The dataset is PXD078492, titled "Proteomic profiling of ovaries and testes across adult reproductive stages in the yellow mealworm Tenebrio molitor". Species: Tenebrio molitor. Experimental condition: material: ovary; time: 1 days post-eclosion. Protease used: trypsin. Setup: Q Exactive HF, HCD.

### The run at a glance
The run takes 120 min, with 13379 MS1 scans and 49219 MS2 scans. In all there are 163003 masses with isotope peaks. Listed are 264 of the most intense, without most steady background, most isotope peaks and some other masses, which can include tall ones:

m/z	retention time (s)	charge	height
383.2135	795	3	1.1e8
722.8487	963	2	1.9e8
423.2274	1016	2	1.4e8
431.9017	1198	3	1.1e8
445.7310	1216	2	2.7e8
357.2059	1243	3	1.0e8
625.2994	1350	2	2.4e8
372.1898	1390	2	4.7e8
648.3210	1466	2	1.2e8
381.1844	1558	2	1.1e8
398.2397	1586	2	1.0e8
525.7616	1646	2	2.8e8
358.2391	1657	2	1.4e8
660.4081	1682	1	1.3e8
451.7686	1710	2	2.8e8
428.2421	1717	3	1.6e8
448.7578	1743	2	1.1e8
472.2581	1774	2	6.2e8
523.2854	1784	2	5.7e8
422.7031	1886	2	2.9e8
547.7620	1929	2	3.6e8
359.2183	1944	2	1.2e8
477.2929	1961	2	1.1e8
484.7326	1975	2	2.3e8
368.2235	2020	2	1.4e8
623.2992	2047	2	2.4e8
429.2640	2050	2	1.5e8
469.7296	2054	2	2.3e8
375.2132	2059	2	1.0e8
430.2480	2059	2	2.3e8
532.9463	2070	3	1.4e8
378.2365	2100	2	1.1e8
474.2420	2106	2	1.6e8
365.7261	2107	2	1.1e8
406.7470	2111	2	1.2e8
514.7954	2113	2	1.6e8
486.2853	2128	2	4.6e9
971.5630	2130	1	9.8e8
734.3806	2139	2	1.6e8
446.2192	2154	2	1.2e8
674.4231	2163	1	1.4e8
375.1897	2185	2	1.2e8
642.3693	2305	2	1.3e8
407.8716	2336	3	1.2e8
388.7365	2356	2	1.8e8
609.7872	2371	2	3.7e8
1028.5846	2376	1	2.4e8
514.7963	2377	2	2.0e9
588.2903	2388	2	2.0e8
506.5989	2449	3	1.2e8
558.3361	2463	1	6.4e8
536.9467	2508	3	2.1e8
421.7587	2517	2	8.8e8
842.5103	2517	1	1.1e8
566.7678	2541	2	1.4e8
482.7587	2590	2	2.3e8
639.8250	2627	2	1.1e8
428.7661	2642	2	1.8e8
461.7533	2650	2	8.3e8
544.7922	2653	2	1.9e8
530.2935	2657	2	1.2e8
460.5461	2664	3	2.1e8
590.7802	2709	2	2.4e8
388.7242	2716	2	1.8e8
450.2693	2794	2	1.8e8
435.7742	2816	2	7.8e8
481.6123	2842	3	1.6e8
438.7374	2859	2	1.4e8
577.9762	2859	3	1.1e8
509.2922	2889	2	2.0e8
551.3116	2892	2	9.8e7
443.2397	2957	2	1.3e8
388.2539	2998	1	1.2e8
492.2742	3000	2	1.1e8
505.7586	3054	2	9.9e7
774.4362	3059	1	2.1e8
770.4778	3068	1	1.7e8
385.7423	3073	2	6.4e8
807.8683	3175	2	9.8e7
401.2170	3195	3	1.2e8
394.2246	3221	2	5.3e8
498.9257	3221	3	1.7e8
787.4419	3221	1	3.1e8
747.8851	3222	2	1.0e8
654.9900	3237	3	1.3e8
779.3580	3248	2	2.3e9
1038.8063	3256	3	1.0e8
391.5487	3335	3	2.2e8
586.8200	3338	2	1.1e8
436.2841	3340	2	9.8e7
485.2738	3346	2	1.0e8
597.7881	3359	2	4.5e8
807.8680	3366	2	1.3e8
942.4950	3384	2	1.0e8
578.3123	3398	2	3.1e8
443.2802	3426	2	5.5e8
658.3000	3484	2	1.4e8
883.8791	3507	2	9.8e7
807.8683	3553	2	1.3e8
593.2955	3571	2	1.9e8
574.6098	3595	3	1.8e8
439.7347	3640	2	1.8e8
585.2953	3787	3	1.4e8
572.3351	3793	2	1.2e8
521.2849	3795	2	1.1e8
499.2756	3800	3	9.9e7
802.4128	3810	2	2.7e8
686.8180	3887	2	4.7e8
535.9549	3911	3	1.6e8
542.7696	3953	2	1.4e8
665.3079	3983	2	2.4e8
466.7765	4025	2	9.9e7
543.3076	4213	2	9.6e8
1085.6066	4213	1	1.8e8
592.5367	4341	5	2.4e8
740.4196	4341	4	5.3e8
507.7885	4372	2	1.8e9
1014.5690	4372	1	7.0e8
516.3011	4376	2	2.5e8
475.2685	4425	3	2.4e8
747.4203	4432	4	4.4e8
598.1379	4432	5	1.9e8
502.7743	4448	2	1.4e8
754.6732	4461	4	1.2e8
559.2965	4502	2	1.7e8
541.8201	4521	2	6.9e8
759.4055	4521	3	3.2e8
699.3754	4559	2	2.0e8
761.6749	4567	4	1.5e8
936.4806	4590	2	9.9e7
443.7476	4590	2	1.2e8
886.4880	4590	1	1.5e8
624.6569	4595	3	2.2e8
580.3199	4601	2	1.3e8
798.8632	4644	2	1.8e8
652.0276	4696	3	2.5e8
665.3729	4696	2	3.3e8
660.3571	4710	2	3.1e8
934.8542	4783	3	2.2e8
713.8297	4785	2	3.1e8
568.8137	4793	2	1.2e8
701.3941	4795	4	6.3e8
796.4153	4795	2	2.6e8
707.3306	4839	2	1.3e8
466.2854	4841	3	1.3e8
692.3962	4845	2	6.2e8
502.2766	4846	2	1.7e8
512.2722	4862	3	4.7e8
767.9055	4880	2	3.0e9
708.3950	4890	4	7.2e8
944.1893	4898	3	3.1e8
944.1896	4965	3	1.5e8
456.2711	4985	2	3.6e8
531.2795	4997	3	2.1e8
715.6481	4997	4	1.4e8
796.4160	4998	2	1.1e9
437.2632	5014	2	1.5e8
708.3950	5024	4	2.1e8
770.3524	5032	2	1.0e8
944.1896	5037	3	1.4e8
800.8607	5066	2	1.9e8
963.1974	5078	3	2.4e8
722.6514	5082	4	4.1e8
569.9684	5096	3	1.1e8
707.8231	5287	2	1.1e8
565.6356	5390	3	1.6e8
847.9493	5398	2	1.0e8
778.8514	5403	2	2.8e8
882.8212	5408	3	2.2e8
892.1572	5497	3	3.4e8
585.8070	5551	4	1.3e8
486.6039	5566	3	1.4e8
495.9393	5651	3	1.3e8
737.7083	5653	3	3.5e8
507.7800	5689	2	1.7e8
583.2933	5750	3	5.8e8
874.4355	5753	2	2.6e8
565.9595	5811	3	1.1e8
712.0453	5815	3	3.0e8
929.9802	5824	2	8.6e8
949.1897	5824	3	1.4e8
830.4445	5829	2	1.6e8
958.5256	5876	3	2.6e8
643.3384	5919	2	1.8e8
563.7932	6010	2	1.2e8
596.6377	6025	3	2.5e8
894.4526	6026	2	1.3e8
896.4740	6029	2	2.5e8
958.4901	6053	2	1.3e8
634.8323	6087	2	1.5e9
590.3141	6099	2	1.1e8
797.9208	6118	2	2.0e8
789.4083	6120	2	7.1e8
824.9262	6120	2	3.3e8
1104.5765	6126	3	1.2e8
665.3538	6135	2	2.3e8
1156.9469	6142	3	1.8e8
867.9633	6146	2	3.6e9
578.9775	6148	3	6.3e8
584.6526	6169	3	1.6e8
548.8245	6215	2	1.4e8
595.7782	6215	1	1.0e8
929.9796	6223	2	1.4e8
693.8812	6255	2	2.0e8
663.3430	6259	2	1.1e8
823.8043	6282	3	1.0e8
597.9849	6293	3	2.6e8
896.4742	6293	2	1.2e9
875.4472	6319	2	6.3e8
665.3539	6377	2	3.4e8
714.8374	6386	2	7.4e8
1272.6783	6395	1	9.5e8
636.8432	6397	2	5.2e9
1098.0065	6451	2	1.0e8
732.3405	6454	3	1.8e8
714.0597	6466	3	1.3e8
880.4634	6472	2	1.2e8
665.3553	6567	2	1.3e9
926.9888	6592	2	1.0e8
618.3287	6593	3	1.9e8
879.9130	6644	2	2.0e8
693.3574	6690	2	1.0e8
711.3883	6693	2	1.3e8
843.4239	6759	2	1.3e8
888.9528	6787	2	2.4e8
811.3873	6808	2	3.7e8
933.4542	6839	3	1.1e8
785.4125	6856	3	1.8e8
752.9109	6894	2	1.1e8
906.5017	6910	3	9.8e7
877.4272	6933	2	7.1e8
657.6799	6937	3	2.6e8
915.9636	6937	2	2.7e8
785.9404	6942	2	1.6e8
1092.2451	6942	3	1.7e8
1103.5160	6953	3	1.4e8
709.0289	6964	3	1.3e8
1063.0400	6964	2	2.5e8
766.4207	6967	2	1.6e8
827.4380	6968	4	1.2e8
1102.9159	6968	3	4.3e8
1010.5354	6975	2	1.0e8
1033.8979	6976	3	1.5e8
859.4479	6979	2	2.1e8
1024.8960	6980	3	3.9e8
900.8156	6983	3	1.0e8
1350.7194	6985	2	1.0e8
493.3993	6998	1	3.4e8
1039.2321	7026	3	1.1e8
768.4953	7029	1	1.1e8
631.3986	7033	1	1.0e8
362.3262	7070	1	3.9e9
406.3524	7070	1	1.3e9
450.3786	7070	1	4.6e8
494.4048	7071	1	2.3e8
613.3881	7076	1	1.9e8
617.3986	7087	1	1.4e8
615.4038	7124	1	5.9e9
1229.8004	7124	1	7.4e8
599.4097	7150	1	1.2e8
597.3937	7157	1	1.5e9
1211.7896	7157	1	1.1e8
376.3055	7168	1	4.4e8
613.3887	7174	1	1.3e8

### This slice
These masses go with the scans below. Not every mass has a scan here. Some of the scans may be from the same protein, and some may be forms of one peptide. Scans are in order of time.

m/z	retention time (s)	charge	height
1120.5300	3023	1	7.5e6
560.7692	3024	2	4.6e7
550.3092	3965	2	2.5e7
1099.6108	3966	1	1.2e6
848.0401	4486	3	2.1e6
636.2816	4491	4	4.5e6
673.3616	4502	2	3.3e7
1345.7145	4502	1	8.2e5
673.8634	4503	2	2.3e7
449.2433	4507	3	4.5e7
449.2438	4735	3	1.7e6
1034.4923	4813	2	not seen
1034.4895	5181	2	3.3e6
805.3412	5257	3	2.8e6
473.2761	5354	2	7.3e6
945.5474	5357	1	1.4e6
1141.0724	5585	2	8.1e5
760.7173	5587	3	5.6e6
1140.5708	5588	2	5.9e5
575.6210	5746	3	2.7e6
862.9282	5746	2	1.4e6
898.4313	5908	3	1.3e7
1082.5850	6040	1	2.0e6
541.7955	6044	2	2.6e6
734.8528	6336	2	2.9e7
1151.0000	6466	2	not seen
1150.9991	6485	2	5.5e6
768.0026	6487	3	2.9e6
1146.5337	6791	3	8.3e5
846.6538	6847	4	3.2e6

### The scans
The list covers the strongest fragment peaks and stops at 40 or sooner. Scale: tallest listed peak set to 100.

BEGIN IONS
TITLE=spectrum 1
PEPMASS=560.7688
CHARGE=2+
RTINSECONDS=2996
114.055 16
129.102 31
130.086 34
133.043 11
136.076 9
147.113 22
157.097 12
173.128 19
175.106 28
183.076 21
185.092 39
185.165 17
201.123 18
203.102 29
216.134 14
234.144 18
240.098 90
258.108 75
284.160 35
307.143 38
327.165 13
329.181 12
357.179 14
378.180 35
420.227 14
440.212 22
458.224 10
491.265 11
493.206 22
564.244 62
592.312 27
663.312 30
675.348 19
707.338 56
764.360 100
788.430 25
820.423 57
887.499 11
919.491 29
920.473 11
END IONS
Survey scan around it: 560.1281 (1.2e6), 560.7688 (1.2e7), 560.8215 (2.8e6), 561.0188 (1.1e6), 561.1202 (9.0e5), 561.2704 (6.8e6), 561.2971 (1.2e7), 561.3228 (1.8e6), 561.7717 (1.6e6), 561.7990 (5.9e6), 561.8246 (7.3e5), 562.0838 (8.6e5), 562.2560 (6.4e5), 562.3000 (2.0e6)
Ion assignments: 114.055 = b1 | 129.102 = y1-H2O | 130.086 = y1-NH3 | 133.043 = immonium C(cam) | 147.113 = y1 | 157.097 = internal GV | 173.128 = internal VT-CO | 183.076 = b2-H2O | 201.123 = internal VT | 240.098 = b3-H2O | 258.108 = b3 | 307.143 = y2 | 329.181 = a4 | 357.179 = b4 | 378.180 = y3 | 440.212 = b5-H2O | 458.224 = b5 | 493.206 = y4 | 564.244 = y5 | 663.312 = y6 | 764.360 = y7
Plausible peptides: {"[Acetyl]-ASGVTVADAC[Carbamidomethyl]K": "99%"}
Probably mixed in: TTVIDTAC[Carbamidomethyl]IK [z=2] - 203.102 = b2 | 420.227 = y3 | 491.265 = y4 | 592.312 = y5 | 707.338 = y6 | 820.423 = y7 | 919.491 = y8

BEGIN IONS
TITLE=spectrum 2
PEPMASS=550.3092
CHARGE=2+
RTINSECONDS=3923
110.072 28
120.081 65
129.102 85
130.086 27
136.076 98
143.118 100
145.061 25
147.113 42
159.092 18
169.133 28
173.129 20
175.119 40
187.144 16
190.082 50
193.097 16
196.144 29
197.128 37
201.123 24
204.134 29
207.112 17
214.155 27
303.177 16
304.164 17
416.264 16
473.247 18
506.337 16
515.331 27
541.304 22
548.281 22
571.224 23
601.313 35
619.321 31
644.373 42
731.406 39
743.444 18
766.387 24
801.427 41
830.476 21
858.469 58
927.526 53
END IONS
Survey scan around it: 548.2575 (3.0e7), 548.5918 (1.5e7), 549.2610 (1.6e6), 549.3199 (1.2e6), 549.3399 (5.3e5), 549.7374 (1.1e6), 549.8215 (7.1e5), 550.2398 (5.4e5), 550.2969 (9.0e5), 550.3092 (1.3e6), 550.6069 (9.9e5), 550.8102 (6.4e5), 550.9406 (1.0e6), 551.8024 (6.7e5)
Ion assignments: 175.119 = y1 | 214.155 = a2 | 303.177 = y3 | 416.264 = y4 | 515.331 = y5 | 541.304 = prec-H2O++ | 644.373 = y6 | 743.444 = y7 | 858.469 = y8
Plausible peptides: {"QIDVEVIGAR": "99%"}

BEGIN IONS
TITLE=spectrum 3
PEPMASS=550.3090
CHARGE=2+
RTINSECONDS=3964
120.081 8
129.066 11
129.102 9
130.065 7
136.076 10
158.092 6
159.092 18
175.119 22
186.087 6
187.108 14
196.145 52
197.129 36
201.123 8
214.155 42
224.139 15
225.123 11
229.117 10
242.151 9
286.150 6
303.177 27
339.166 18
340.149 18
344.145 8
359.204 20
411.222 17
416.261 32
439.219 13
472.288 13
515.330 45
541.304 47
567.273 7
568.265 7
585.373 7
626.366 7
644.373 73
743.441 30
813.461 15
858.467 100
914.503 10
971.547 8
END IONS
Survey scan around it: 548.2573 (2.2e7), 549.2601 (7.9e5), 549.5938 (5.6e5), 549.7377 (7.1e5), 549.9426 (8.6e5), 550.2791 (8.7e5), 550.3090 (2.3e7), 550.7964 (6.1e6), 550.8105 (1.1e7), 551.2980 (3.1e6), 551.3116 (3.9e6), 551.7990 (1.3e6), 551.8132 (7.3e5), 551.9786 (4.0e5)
Same precursor as scan 2. The peaks in common include scan 2's y1, y3, y4, y5, y6, y7 and y8.
Ion assignments: 129.066 = internal GA | 158.092 = y1-NH3 | 175.119 = y1 | 201.123 = internal ID-CO | 214.155 = a2 | 224.139 = b2-H2O | 225.123 = b2-NH3 | 229.117 = internal ID | 242.151 = b2 | 286.150 = y3-NH3 | 303.177 = y3 | 339.166 = b3-H2O | 340.149 = b3-NH3 | 344.145 = internal DVE | 416.261 = y4 | 439.219 = b4-NH3 | 515.330 = y5 | 541.304 = prec-H2O++ | 567.273 = b5-H2O | 568.265 = b5-NH3 | 626.366 = y6-H2O | 644.373 = y6 | 743.441 = y7 | 858.467 = y8 | 971.547 = y9
Plausible peptides: {"QIDVEVIGAR": "99%"}

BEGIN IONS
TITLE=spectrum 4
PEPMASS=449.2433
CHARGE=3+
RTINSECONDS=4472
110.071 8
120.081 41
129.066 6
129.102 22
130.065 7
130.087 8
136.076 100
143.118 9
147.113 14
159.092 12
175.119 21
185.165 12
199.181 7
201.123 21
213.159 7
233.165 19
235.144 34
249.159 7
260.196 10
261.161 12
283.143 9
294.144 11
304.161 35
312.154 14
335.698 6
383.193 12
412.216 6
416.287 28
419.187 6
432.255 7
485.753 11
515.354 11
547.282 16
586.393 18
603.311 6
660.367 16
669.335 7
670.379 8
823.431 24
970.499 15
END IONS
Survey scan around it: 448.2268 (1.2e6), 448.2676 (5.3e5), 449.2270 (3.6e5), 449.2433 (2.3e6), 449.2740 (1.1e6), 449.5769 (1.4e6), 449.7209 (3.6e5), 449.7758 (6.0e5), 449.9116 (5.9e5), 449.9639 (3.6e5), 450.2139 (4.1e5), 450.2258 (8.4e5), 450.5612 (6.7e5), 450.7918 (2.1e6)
Ion assignments: 120.081 = immonium F | 136.076 = immonium Y | 175.119 = y1 | 185.165 = internal VI-CO | 213.159 = internal VI | 233.165 = internal IF-CO | 235.144 = a2 | 261.161 = internal IF | 304.161 = y2 | 412.216 = y6++ | 419.187 = y3 | 485.753 = y7++ | 547.282 = y4 | 660.367 = y5 | 823.431 = y6 | 970.499 = y7
Plausible peptides: {"YVIFYIKDER": "99%"}

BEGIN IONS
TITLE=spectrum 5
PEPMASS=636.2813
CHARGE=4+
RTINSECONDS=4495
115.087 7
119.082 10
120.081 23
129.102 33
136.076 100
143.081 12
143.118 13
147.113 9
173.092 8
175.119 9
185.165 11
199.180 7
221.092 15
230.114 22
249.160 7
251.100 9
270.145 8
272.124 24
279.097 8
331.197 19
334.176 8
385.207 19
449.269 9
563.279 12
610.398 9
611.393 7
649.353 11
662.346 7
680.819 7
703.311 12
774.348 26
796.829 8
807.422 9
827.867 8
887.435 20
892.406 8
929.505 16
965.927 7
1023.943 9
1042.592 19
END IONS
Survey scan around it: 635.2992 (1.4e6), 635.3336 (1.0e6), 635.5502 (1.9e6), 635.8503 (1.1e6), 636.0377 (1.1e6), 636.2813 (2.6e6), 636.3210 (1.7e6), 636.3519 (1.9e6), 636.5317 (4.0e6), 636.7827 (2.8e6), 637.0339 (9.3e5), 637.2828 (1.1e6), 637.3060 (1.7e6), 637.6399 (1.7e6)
Ion assignments: 120.081 = immonium F | 129.102 = y1-H2O | 136.076 = immonium Y | 147.113 = y1 | 221.092 = b2 | 230.114 = internal GTA | 334.176 = b3 | 449.269 = y4 | 649.353 = y6 | 680.819 = y12++ | 807.422 = y8 | 827.867 = y14++ | 965.927 = y16++
Plausible peptides: {"YGLYDFEYMHQC[Carbamidomethyl]QGTAESSKK": "99%"}

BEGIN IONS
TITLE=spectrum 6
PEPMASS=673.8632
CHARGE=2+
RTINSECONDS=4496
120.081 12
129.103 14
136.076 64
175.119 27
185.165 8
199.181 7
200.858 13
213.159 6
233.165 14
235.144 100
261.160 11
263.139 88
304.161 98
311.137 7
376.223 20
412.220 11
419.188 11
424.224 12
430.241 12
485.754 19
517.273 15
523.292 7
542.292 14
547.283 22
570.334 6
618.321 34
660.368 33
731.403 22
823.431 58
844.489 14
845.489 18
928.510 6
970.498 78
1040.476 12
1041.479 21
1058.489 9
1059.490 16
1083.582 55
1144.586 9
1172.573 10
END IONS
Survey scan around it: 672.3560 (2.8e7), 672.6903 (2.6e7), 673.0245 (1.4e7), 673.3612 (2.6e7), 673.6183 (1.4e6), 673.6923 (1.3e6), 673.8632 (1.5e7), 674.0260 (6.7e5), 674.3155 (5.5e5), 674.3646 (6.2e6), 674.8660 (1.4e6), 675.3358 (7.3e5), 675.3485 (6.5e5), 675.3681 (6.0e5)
Ion assignments: 120.081 = immonium F | 136.076 = immonium Y | 175.119 = y1 | 185.165 = internal VI-CO | 213.159 = internal VI | 233.165 = internal IF-CO | 235.144 = a2 | 261.160 = internal IF | 263.139 = b2 | 304.161 = y2 | 311.137 = internal FY | 376.223 = b3 | 412.220 = y6++ | 419.188 = y3 | 424.224 = internal IFY | 485.754 = y7++ | 523.292 = b4 | 542.292 = y8++ | 547.283 = y4 | 660.368 = y5 | 823.431 = y6 | 970.498 = y7 | 1083.582 = y8
Plausible peptides: {"YVIFYIKDER at M+1": "99%"}

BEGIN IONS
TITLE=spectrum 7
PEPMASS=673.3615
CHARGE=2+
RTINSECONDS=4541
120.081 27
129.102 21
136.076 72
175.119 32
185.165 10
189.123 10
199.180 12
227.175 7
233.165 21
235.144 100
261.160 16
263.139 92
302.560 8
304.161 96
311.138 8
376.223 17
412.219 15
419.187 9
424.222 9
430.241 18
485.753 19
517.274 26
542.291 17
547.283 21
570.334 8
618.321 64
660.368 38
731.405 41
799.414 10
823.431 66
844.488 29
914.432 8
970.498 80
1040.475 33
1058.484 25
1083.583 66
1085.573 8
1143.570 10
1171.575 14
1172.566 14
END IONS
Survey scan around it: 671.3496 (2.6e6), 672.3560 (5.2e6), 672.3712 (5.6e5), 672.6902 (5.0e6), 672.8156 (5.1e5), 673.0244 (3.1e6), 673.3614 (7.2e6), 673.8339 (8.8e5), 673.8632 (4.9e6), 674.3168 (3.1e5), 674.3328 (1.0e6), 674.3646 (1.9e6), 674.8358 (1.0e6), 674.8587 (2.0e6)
The same neutral mass as scan 4, in a different charge state. Shared peaks include that scan's y2, y3, y4, y5, y6, y6++, y7 and y7++.
Ion assignments: 120.081 = immonium F | 136.076 = immonium Y | 175.119 = y1 | 233.165 = internal IF-CO | 235.144 = a2 | 261.160 = internal IF | 263.139 = b2 | 304.161 = y2 | 311.138 = internal FY | 376.223 = b3 | 412.219 = y6++ | 419.187 = y3 | 424.222 = internal IFY | 485.753 = y7++ | 542.291 = y8++ | 547.283 = y4 | 660.368 = y5 | 823.431 = y6 | 970.498 = y7 | 1083.583 = y8
Plausible peptides: {"YVIFYIKDER": "99%"}

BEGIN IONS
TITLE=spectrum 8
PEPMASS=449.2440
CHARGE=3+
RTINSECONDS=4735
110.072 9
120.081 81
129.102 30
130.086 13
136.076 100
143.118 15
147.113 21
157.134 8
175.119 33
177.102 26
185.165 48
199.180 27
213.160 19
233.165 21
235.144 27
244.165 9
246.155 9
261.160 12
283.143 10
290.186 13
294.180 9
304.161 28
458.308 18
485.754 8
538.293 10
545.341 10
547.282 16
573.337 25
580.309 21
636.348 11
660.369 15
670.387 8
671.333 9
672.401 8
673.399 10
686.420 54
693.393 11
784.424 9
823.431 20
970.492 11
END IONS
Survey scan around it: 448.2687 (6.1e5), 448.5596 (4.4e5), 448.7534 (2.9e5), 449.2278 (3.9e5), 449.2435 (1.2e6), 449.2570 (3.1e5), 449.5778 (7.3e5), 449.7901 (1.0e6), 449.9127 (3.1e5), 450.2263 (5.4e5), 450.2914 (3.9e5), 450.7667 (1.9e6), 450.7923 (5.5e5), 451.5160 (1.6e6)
The same neutral mass as scan 7, in a different charge state, but 3 min later. The peaks in common include scan 7's y1, y2, y4, y5, y6, y7 and y7++.
Ion assignments: 120.081 = immonium F | 136.076 = immonium Y | 175.119 = y1 | 185.165 = internal VI-CO | 213.160 = internal VI | 233.165 = internal IF-CO | 235.144 = a2 | 261.160 = internal IF | 304.161 = y2 | 485.754 = y7++ | 547.282 = y4 | 660.369 = y5 | 823.431 = y6 | 970.492 = y7
Plausible peptides: {"YVIFYIKDER": "99%"}

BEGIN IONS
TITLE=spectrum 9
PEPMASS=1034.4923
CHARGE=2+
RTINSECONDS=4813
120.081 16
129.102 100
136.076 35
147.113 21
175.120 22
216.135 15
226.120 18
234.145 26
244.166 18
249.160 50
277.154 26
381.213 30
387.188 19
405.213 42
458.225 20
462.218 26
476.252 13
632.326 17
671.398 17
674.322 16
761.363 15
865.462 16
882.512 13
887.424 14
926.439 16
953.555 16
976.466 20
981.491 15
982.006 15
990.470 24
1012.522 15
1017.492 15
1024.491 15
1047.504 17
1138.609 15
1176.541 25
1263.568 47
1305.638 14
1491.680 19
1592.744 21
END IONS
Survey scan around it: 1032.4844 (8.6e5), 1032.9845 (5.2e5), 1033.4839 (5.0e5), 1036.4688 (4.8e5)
Ion assignments: 129.102 = y1-H2O | 136.076 = immonium Y | 147.113 = y1 | 249.160 = a2 | 277.154 = b2 | 405.213 = b3 | 462.218 = y3 | 476.252 = b4 | 632.326 = y5 | 674.322 = b6-H2O | 761.363 = y6 | 887.424 = y16-H2O++ | 976.466 = y8 | 1047.504 = y9 | 1176.541 = y10 | 1263.568 = y11 | 1491.680 = y13 | 1592.744 = y14
Plausible peptides: {"YIQATDLSEASQEAVEE[Carbamidomethyl]K": "35%", "YIQATDLSEASQEAVE[Carbamidomethyl]EK": "35%", "other": "30%"}
Localization is not certain.

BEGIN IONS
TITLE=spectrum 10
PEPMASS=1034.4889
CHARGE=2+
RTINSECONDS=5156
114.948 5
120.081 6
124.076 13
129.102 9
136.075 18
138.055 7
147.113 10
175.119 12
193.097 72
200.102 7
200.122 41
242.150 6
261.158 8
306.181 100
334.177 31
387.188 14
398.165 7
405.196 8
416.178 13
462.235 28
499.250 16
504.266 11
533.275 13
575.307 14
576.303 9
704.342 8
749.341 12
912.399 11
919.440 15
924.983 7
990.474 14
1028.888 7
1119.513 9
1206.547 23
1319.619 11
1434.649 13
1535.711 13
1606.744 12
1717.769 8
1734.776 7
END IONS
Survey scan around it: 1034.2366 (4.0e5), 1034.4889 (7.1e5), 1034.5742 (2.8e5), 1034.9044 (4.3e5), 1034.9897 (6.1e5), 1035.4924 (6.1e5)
Ion assignments: 129.102 = y1-H2O | 136.075 = immonium Y | 147.113 = y1 | 193.097 = a1 | 200.102 = internal QA | 242.150 = internal IQ | 306.181 = a2 | 334.177 = b2 | 387.188 = y3-H2O | 405.196 = y3 | 416.178 = internal QATD | 462.235 = b3 | 504.266 = y4 | 533.275 = b4 | 575.307 = y5 | 704.342 = y6 | 749.341 = b6 | 919.440 = y8 | 990.474 = y9 | 1119.513 = y10 | 1206.547 = y11 | 1319.619 = y12 | 1434.649 = y13 | 1535.711 = y14 | 1606.744 = y15 | 1717.769 = y16-NH3 | 1734.776 = y16
Plausible peptides: {"[Carbamidomethyl]-YIQATDLSEASQEAVEEK": "65%", "other": "35%"}

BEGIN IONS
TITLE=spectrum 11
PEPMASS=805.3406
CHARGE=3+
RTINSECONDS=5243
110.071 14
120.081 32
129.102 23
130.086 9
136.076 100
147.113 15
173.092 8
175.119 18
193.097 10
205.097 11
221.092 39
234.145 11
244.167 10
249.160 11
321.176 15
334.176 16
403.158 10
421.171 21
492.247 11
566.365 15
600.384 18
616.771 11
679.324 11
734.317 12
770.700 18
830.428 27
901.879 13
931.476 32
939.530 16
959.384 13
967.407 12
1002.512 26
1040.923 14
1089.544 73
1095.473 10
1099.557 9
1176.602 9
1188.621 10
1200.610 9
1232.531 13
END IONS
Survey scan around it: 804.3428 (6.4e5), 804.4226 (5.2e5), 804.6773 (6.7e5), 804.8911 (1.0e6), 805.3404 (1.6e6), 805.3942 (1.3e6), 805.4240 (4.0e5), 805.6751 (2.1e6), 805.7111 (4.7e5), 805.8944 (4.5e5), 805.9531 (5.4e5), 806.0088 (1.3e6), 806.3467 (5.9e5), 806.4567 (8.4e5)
Against scan 5, this peptide measures about 128.10 Da lighter. The peaks in common include scan 5's b2, b3 and y1. Shifted by that mass, divided by the ion's charge: that scan's y4 to 321.176 (y3 here), y8 to 679.324 (y7 here), y12++ to 616.771 (y11++ here), y16++ to 901.879 (y15++ here).
Ion assignments: 110.071 = immonium H | 120.081 = immonium F | 129.102 = y1-H2O | 130.086 = y1-NH3 | 136.076 = immonium Y | 147.113 = y1 | 173.092 = internal TA | 193.097 = a2 | 221.092 = b2 | 234.145 = y2 | 321.176 = y3 | 334.176 = b3 | 616.771 = y11++ | 679.324 = y7 | 901.879 = y15++ | 959.384 = y16++ | 967.407 = y9 | 1040.923 = y17++ | 1095.473 = y10 | 1232.531 = y11
Plausible peptides: {"YGLYDFEYMHQC[Carbamidomethyl]QGTAESSK": "99%"}
Probably mixed in: FGTDVSATGNANLWR [z=2] - 175.119 = y1 | 205.097 = b2 | 421.171 = b4 | 830.428 = y7 | 931.476 = y8 | 1002.512 = y9 | 1089.544 = y10

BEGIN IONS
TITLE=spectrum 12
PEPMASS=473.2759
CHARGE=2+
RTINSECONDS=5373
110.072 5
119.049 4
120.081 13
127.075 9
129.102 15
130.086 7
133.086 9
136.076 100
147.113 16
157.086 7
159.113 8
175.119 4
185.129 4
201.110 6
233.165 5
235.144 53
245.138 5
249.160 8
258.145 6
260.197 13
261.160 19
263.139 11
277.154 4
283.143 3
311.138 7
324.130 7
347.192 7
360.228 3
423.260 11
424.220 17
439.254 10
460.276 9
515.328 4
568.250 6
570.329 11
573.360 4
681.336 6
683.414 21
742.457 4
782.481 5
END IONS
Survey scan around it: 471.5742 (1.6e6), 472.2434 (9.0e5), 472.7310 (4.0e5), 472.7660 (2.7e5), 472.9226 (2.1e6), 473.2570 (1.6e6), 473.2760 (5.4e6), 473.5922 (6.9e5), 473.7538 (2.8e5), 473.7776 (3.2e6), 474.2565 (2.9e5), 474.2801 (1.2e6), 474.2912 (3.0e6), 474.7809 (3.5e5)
Against scan 4, the neutral mass is about 400.17 Da lighter. Shifted by that mass: that scan's y4 to 147.113 (y1 here), y5 to 260.197 (y2 here), y6 to 423.260 (y3 here), y7 to 570.329 (y4 here).
Ion assignments: 120.081 = immonium F | 129.102 = y1-H2O | 130.086 = y1-NH3 | 136.076 = immonium Y | 147.113 = y1 | 233.165 = internal IF-CO | 235.144 = a2 | 260.197 = y2 | 261.160 = internal IF | 263.139 = b2 | 277.154 = y4-NH3++ | 283.143 = internal FY-CO | 311.138 = internal FY | 360.228 = internal VIF | 423.260 = y3 | 424.220 = internal IFY | 570.329 = y4 | 683.414 = y5 | 782.481 = y6
Plausible peptides: {"YVIFYIK": "99%"}

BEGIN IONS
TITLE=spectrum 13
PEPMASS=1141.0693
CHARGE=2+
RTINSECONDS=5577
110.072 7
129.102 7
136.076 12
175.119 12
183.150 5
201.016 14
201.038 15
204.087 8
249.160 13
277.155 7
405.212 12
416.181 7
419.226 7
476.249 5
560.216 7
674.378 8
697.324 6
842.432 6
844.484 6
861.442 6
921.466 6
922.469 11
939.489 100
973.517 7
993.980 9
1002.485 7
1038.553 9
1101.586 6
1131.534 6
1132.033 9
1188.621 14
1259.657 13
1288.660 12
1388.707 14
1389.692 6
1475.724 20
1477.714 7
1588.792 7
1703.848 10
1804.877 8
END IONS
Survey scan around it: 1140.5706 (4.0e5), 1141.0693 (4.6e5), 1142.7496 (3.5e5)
Ion assignments: 136.076 = immonium Y | 175.119 = y1 | 249.160 = a2 | 277.155 = b2 | 405.212 = b3 | 476.249 = b4 | 674.378 = y5 | 844.484 = y7 | 973.517 = y8 | 993.980 = y18-NH3++ | 1002.485 = y18++ | 1101.586 = y9 | 1188.621 = y10 | 1259.657 = y11 | 1388.707 = y12 | 1475.724 = y13 | 1588.792 = y14 | 1703.848 = y15 | 1804.877 = y16
Plausible peptides: {"YIQATDLSEASQEAVEEKLR at M+1": "99%"}

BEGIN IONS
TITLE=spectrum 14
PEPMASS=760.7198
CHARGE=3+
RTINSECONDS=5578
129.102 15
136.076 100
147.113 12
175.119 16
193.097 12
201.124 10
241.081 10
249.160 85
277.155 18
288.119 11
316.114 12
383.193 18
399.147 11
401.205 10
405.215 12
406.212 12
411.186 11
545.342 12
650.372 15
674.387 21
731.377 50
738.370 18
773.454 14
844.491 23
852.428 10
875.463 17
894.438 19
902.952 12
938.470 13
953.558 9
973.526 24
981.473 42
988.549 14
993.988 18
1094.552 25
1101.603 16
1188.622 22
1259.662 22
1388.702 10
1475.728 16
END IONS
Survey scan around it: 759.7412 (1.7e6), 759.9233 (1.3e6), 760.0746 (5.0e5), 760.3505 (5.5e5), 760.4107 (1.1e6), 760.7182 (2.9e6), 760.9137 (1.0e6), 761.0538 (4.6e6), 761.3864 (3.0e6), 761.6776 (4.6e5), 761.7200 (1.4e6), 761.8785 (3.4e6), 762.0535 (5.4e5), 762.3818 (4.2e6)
Ion assignments: 136.076 = immonium Y | 175.119 = y1 | 201.124 = internal LS | 249.160 = a2 | 277.155 = b2 | 288.119 = internal ATD | 401.205 = internal ATDL | 405.215 = b3 | 545.342 = y4 | 674.387 = y5 | 738.370 = y13++ | 773.454 = y6 | 844.491 = y7 | 852.428 = y15++ | 894.438 = y16-NH3++ | 902.952 = y16++ | 938.470 = y17++ | 973.526 = y8 | 993.988 = y18-NH3++ | 1101.603 = y9 | 1188.622 = y10 | 1259.662 = y11 | 1388.702 = y12 | 1475.728 = y13
Plausible peptides: {"YIQATDLSEASQEAVEEKLR": "99%"}

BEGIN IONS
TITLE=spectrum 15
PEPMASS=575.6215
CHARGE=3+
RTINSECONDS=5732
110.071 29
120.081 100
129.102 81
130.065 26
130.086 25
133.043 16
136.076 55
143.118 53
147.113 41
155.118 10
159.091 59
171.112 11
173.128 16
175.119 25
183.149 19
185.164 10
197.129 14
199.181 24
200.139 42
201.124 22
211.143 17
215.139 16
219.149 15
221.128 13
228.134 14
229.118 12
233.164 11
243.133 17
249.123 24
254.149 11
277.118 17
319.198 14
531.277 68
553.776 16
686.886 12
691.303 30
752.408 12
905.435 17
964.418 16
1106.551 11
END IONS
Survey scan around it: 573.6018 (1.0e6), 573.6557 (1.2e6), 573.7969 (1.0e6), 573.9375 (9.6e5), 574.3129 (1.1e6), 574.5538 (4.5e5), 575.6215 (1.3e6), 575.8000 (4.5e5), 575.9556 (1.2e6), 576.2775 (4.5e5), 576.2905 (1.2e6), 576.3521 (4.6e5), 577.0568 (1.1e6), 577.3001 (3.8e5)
Ion assignments: 120.081 = b2-H2O++ | 129.102 = y1-H2O | 130.086 = y1-NH3 | 133.043 = immonium C(cam) | 147.113 = y1 | 159.091 = immonium W | 200.139 = y2-H2O | 201.124 = y2-NH3 | 319.198 = y3 | 531.277 = y5 | 691.303 = y6 | 964.418 = y8
Plausible peptides: {"QKLFLMSWC[Carbamidomethyl]PDTAK": "90%"}

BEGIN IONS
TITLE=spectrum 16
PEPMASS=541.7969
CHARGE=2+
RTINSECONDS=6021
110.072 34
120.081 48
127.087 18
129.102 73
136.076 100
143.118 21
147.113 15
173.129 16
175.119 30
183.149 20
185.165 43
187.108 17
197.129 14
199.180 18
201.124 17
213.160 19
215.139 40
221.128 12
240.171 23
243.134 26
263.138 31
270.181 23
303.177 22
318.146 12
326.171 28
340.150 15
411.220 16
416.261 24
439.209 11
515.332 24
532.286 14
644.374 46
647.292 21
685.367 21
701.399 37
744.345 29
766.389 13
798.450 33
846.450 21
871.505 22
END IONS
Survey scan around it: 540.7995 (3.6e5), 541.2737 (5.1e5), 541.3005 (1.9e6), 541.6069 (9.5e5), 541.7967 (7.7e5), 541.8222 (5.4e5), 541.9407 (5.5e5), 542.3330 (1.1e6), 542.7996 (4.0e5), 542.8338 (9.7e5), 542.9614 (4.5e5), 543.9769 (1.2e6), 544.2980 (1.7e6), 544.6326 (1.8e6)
Relative to scan 3, the neutral mass is about 17.02 Da lighter. The peaks in common include that scan's y1, y3, y4, y5 and y6.
Ion assignments: 175.119 = y1 | 197.129 = a2 | 303.177 = y3 | 340.150 = b3 | 416.261 = y4 | 515.332 = y5 | 644.374 = y6
Plausible peptides: {"[Gln->pyro-Glu]-QIDVEVIGAR": "99%"}

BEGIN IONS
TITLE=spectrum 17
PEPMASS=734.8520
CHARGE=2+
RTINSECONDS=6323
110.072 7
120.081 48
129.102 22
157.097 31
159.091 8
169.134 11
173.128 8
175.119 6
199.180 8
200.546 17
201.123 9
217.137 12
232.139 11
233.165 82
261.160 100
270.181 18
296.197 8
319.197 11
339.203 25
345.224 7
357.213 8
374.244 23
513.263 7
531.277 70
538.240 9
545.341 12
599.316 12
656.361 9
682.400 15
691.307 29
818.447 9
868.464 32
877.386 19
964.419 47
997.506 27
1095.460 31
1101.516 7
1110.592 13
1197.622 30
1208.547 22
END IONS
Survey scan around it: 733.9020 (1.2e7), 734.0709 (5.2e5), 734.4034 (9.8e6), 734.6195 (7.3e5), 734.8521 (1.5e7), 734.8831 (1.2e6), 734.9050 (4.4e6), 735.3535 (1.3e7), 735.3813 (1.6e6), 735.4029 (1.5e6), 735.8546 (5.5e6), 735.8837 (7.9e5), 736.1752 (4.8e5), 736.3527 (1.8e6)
Against scan 15, the neutral mass is about 256.15 Da lighter. The peaks in common include that scan's y3, y5, y6 and y8.
Ion assignments: 120.081 = immonium F | 129.102 = y1-H2O | 159.091 = immonium W | 201.123 = y2-NH3 | 233.165 = a2 | 261.160 = b2 | 319.197 = y3 | 374.244 = b3 | 513.263 = y5-H2O | 531.277 = y5 | 691.307 = y6 | 877.386 = y7 | 964.419 = y8 | 1095.460 = y9 | 1208.547 = y10
Plausible peptides: {"LFLMSWC[Carbamidomethyl]PDTAK": "99%"}

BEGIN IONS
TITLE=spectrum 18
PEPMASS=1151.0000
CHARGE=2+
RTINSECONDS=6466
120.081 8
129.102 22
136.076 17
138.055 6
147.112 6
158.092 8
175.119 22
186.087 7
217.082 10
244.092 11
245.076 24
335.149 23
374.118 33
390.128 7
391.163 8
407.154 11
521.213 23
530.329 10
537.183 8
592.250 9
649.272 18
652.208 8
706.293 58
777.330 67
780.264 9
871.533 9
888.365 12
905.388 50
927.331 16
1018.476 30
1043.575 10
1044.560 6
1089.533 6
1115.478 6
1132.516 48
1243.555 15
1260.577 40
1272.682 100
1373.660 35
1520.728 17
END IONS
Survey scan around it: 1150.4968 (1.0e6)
Ion assignments: 120.081 = immonium F | 136.076 = immonium Y | 158.092 = y1-NH3 | 175.119 = y1 | 186.087 = internal AGG | 217.082 = a2 | 244.092 = internal DQ | 245.076 = b2 | 335.149 = y2 | 374.118 = b3 | 391.163 = internal DQF | 407.154 = internal YDQ | 521.213 = y4 | 537.183 = b4 | 592.250 = y5 | 649.272 = y6 | 652.208 = b5 | 706.293 = y7 | 777.330 = y8 | 780.264 = b6 | 888.365 = y9-NH3 | 905.388 = y9 | 927.331 = b7 | 1018.476 = y10 | 1132.516 = y11 | 1243.555 = y12-NH3 | 1260.577 = y12 | 1373.660 = y13 | 1520.728 = y14
Plausible peptides: {"DEEYDQFLQNLQAGGAGEC[Carbamidomethyl]R at M+1": "99%"}

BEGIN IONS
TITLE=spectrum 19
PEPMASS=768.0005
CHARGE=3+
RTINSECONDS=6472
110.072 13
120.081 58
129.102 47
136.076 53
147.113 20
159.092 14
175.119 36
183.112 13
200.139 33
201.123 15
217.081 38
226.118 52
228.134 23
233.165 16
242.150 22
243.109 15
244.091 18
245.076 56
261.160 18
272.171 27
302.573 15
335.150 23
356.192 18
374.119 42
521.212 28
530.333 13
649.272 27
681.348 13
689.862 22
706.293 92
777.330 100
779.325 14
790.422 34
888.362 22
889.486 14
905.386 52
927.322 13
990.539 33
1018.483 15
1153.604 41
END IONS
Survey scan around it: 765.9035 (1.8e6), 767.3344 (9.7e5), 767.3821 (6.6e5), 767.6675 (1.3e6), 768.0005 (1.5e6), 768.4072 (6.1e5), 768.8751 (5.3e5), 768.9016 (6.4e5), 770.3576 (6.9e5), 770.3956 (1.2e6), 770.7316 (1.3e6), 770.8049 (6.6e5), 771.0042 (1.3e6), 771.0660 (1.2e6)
Ion assignments: 120.081 = immonium F | 136.076 = immonium Y | 175.119 = y1 | 200.139 = internal NL-CO | 217.081 = a2 | 228.134 = internal NL | 233.165 = internal FL-CO | 242.150 = internal LQ | 243.109 = internal QN | 244.091 = internal DQ | 245.076 = b2 | 261.160 = internal FL | 335.150 = y2 | 356.192 = internal LQN | 374.119 = b3 | 521.212 = y4 | 649.272 = y6 | 706.293 = y7 | 777.330 = y8 | 888.362 = y9-NH3 | 905.386 = y9
Plausible peptides: {"DEEYDQFLQNLQAGGAGEC[Carbamidomethyl]R at M+2": "80%", "DEEYDQFLQN[Deamidated]LQAGGAGEC[Carbamidomethyl]R at M+1": "15%"}
The extra dalton could be deamidation or an isotope peak.

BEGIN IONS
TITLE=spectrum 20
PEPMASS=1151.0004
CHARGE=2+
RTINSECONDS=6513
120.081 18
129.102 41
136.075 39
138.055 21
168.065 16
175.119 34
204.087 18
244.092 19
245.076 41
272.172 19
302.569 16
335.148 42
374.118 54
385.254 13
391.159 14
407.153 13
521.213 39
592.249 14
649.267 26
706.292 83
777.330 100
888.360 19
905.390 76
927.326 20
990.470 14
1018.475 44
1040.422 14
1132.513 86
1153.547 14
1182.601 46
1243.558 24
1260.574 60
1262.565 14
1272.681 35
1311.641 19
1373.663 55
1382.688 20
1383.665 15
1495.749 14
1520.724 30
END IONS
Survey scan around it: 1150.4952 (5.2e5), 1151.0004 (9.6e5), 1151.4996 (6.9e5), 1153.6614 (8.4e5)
Ion assignments: 120.081 = immonium F | 136.075 = immonium Y | 175.119 = y1 | 244.092 = internal DQ | 245.076 = b2 | 335.148 = y2 | 374.118 = b3 | 391.159 = internal DQF | 407.153 = internal YDQ | 521.213 = y4 | 592.249 = y5 | 649.267 = y6 | 706.292 = y7 | 777.330 = y8 | 888.360 = y9-NH3 | 905.390 = y9 | 927.326 = b7 | 1018.475 = y10 | 1040.422 = b8 | 1132.513 = y11 | 1260.574 = y12 | 1373.663 = y13 | 1520.724 = y14
Plausible peptides: {"DEEYDQFLQNLQAGGAGEC[Carbamidomethyl]R at M+1": "99%"}

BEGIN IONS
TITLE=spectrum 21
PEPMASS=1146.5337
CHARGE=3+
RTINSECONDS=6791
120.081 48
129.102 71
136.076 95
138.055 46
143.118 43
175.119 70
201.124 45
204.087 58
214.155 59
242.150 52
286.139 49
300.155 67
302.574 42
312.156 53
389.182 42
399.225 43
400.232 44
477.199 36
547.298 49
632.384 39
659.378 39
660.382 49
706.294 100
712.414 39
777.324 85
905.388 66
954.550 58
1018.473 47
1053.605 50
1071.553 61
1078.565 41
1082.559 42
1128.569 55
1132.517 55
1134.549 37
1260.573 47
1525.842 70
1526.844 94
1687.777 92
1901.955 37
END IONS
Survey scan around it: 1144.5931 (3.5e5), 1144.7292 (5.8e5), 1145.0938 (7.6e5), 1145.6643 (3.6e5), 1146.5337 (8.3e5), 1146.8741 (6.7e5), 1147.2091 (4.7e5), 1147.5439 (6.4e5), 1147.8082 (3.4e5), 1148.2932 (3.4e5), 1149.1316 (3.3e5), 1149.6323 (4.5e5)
Ion assignments: 120.081 = immonium F | 136.076 = immonium Y | 175.119 = y1 | 214.155 = a2 | 242.150 = b2 | 399.225 = internal E[Carbamidomethyl]VI | 706.294 = y7 | 777.324 = y8 | 905.388 = y9 | 1018.473 = y10 | 1132.517 = y11 | 1260.573 = y12
Plausible peptides: {"QIDVE[Carbamidomethyl]VIGARDEEYDQFLQNLQAGGAGEC[Carbamidomethyl]R": "5%", "QIDVEVIGARDE[Carbamidomethyl]EYDQFLQNLQAGGAGEC[Carbamidomethyl]R": "5%", "QIDVEVIGARDEE[Carbamidomethyl]YDQFLQNLQAGGAGEC[Carbamidomethyl]R": "5%", "QID[Carbamidomethyl]VEVIGARDEEYDQFLQNLQAGGAGEC[Carbamidomethyl]R": "5%", "other": "80%"}
Localization is not certain.

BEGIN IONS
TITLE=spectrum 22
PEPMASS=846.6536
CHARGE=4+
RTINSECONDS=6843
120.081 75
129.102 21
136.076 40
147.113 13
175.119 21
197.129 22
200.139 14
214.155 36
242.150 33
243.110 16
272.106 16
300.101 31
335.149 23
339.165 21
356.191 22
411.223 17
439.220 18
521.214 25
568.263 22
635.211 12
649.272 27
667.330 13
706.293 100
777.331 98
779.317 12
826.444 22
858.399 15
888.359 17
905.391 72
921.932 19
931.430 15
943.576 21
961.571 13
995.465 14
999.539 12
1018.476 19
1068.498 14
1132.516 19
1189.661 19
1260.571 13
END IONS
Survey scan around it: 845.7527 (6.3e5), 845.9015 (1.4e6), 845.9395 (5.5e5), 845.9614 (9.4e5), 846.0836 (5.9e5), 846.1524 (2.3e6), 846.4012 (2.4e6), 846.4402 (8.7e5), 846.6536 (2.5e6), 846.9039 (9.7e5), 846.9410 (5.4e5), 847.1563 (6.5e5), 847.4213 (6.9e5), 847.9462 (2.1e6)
Ion assignments: 120.081 = immonium F | 136.076 = immonium Y | 175.119 = y1 | 214.155 = a2 | 242.150 = b2 | 243.110 = internal QN | 335.149 = y2 | 339.165 = b3-H2O | 356.191 = internal LQN | 439.220 = b4-NH3 | 521.214 = y4 | 568.263 = b5-NH3 | 649.272 = y6 | 667.330 = b6-NH3 | 706.293 = y7 | 777.331 = y8 | 858.399 = b15-NH3++ | 888.359 = y9-NH3 | 905.391 = y9 | 921.932 = b16-H2O++ | 995.465 = b17-H2O++ | 1018.476 = y10 | 1132.516 = y11 | 1260.571 = y12
Plausible peptides: {"QIDVEVIGARDEEYDQFLQNLQAGGAGEC[Carbamidomethyl]R at M+3": "90%"}

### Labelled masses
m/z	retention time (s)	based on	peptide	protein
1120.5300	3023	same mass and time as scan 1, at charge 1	[Acetyl]-ASGVTVADAC[Carbamidomethyl]K	Actin depolymerizing factor (A0A678P951)
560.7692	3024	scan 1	[Acetyl]-ASGVTVADAC[Carbamidomethyl]K	Actin depolymerizing factor (A0A678P951)
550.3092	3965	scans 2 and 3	QIDVEVIGAR	Actin depolymerizing factor (A0A678P951)
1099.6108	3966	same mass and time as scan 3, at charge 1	QIDVEVIGAR	Actin depolymerizing factor (A0A678P951)
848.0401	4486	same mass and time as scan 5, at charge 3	YGLYDFEYMHQC[Carbamidomethyl]QGTAESSKK	Actin depolymerizing factor (A0A678P951)
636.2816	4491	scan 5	YGLYDFEYMHQC[Carbamidomethyl]QGTAESSKK	Actin depolymerizing factor (A0A678P951)
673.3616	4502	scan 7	YVIFYIKDER	Actin depolymerizing factor (A0A678P951)
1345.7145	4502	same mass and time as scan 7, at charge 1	YVIFYIKDER	Actin depolymerizing factor (A0A678P951)
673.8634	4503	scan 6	YVIFYIKDER at M+1	Actin depolymerizing factor (A0A678P951)
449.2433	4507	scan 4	YVIFYIKDER	Actin depolymerizing factor (A0A678P951)
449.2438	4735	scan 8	YVIFYIKDER	Actin depolymerizing factor (A0A678P951)
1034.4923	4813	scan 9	YIQATDLSEASQEAVEE[Carbamidomethyl]K (only a guess)	Actin depolymerizing factor (A0A678P951), if the peptide is right
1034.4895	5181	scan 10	[Carbamidomethyl]-YIQATDLSEASQEAVEEK (uncertain)	Actin depolymerizing factor (A0A678P951), if the peptide is right
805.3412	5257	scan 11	YGLYDFEYMHQC[Carbamidomethyl]QGTAESSK	Actin depolymerizing factor (A0A678P951)
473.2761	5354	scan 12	YVIFYIK	Actin depolymerizing factor (A0A678P951)
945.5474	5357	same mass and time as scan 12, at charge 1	YVIFYIK	Actin depolymerizing factor (A0A678P951)
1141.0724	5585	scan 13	YIQATDLSEASQEAVEEKLR at M+1	Actin depolymerizing factor (A0A678P951)
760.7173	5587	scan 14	YIQATDLSEASQEAVEEKLR	Actin depolymerizing factor (A0A678P951)
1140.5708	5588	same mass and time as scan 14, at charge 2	YIQATDLSEASQEAVEEKLR	Actin depolymerizing factor (A0A678P951)
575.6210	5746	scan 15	QKLFLMSWC[Carbamidomethyl]PDTAK	Actin depolymerizing factor (A0A678P951)
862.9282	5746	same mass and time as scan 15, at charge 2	QKLFLMSWC[Carbamidomethyl]PDTAK	Actin depolymerizing factor (A0A678P951)
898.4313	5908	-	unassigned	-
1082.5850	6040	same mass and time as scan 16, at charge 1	[Gln->pyro-Glu]-QIDVEVIGAR	Actin depolymerizing factor (A0A678P951)
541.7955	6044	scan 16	[Gln->pyro-Glu]-QIDVEVIGAR	Actin depolymerizing factor (A0A678P951)
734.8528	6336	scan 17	LFLMSWC[Carbamidomethyl]PDTAK	Actin depolymerizing factor (A0A678P951)
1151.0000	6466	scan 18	DEEYDQFLQNLQAGGAGEC[Carbamidomethyl]R at M+1	Actin depolymerizing factor (A0A678P951)
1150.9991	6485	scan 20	DEEYDQFLQNLQAGGAGEC[Carbamidomethyl]R at M+1	Actin depolymerizing factor (A0A678P951)
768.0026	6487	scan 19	DEEYDQFLQNLQAGGAGEC[Carbamidomethyl]R at M+2 (uncertain)	Actin depolymerizing factor (A0A678P951)
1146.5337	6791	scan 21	QIDVE[Carbamidomethyl]VIGARDEEYDQFLQNLQAGGAGEC[Carbamidomethyl]R (only a guess)	Actin depolymerizing factor (A0A678P951), if the peptide is right
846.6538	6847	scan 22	QIDVEVIGARDEEYDQFLQNLQAGGAGEC[Carbamidomethyl]R at M+3	Actin depolymerizing factor (A0A678P951)

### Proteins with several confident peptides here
- Scans 1, 2, 3, 4, 5, 6, 7, 8, 11, 12, 13, 14, 15, 16, 17, 18, 19, 20 and 22: 11 peptides of Actin depolymerizing factor (A0A678P951). These scans cover residues 2-12, 26-100 and 124-143 of its 148 residues. Scans 9, 10 and 21 may belong here too.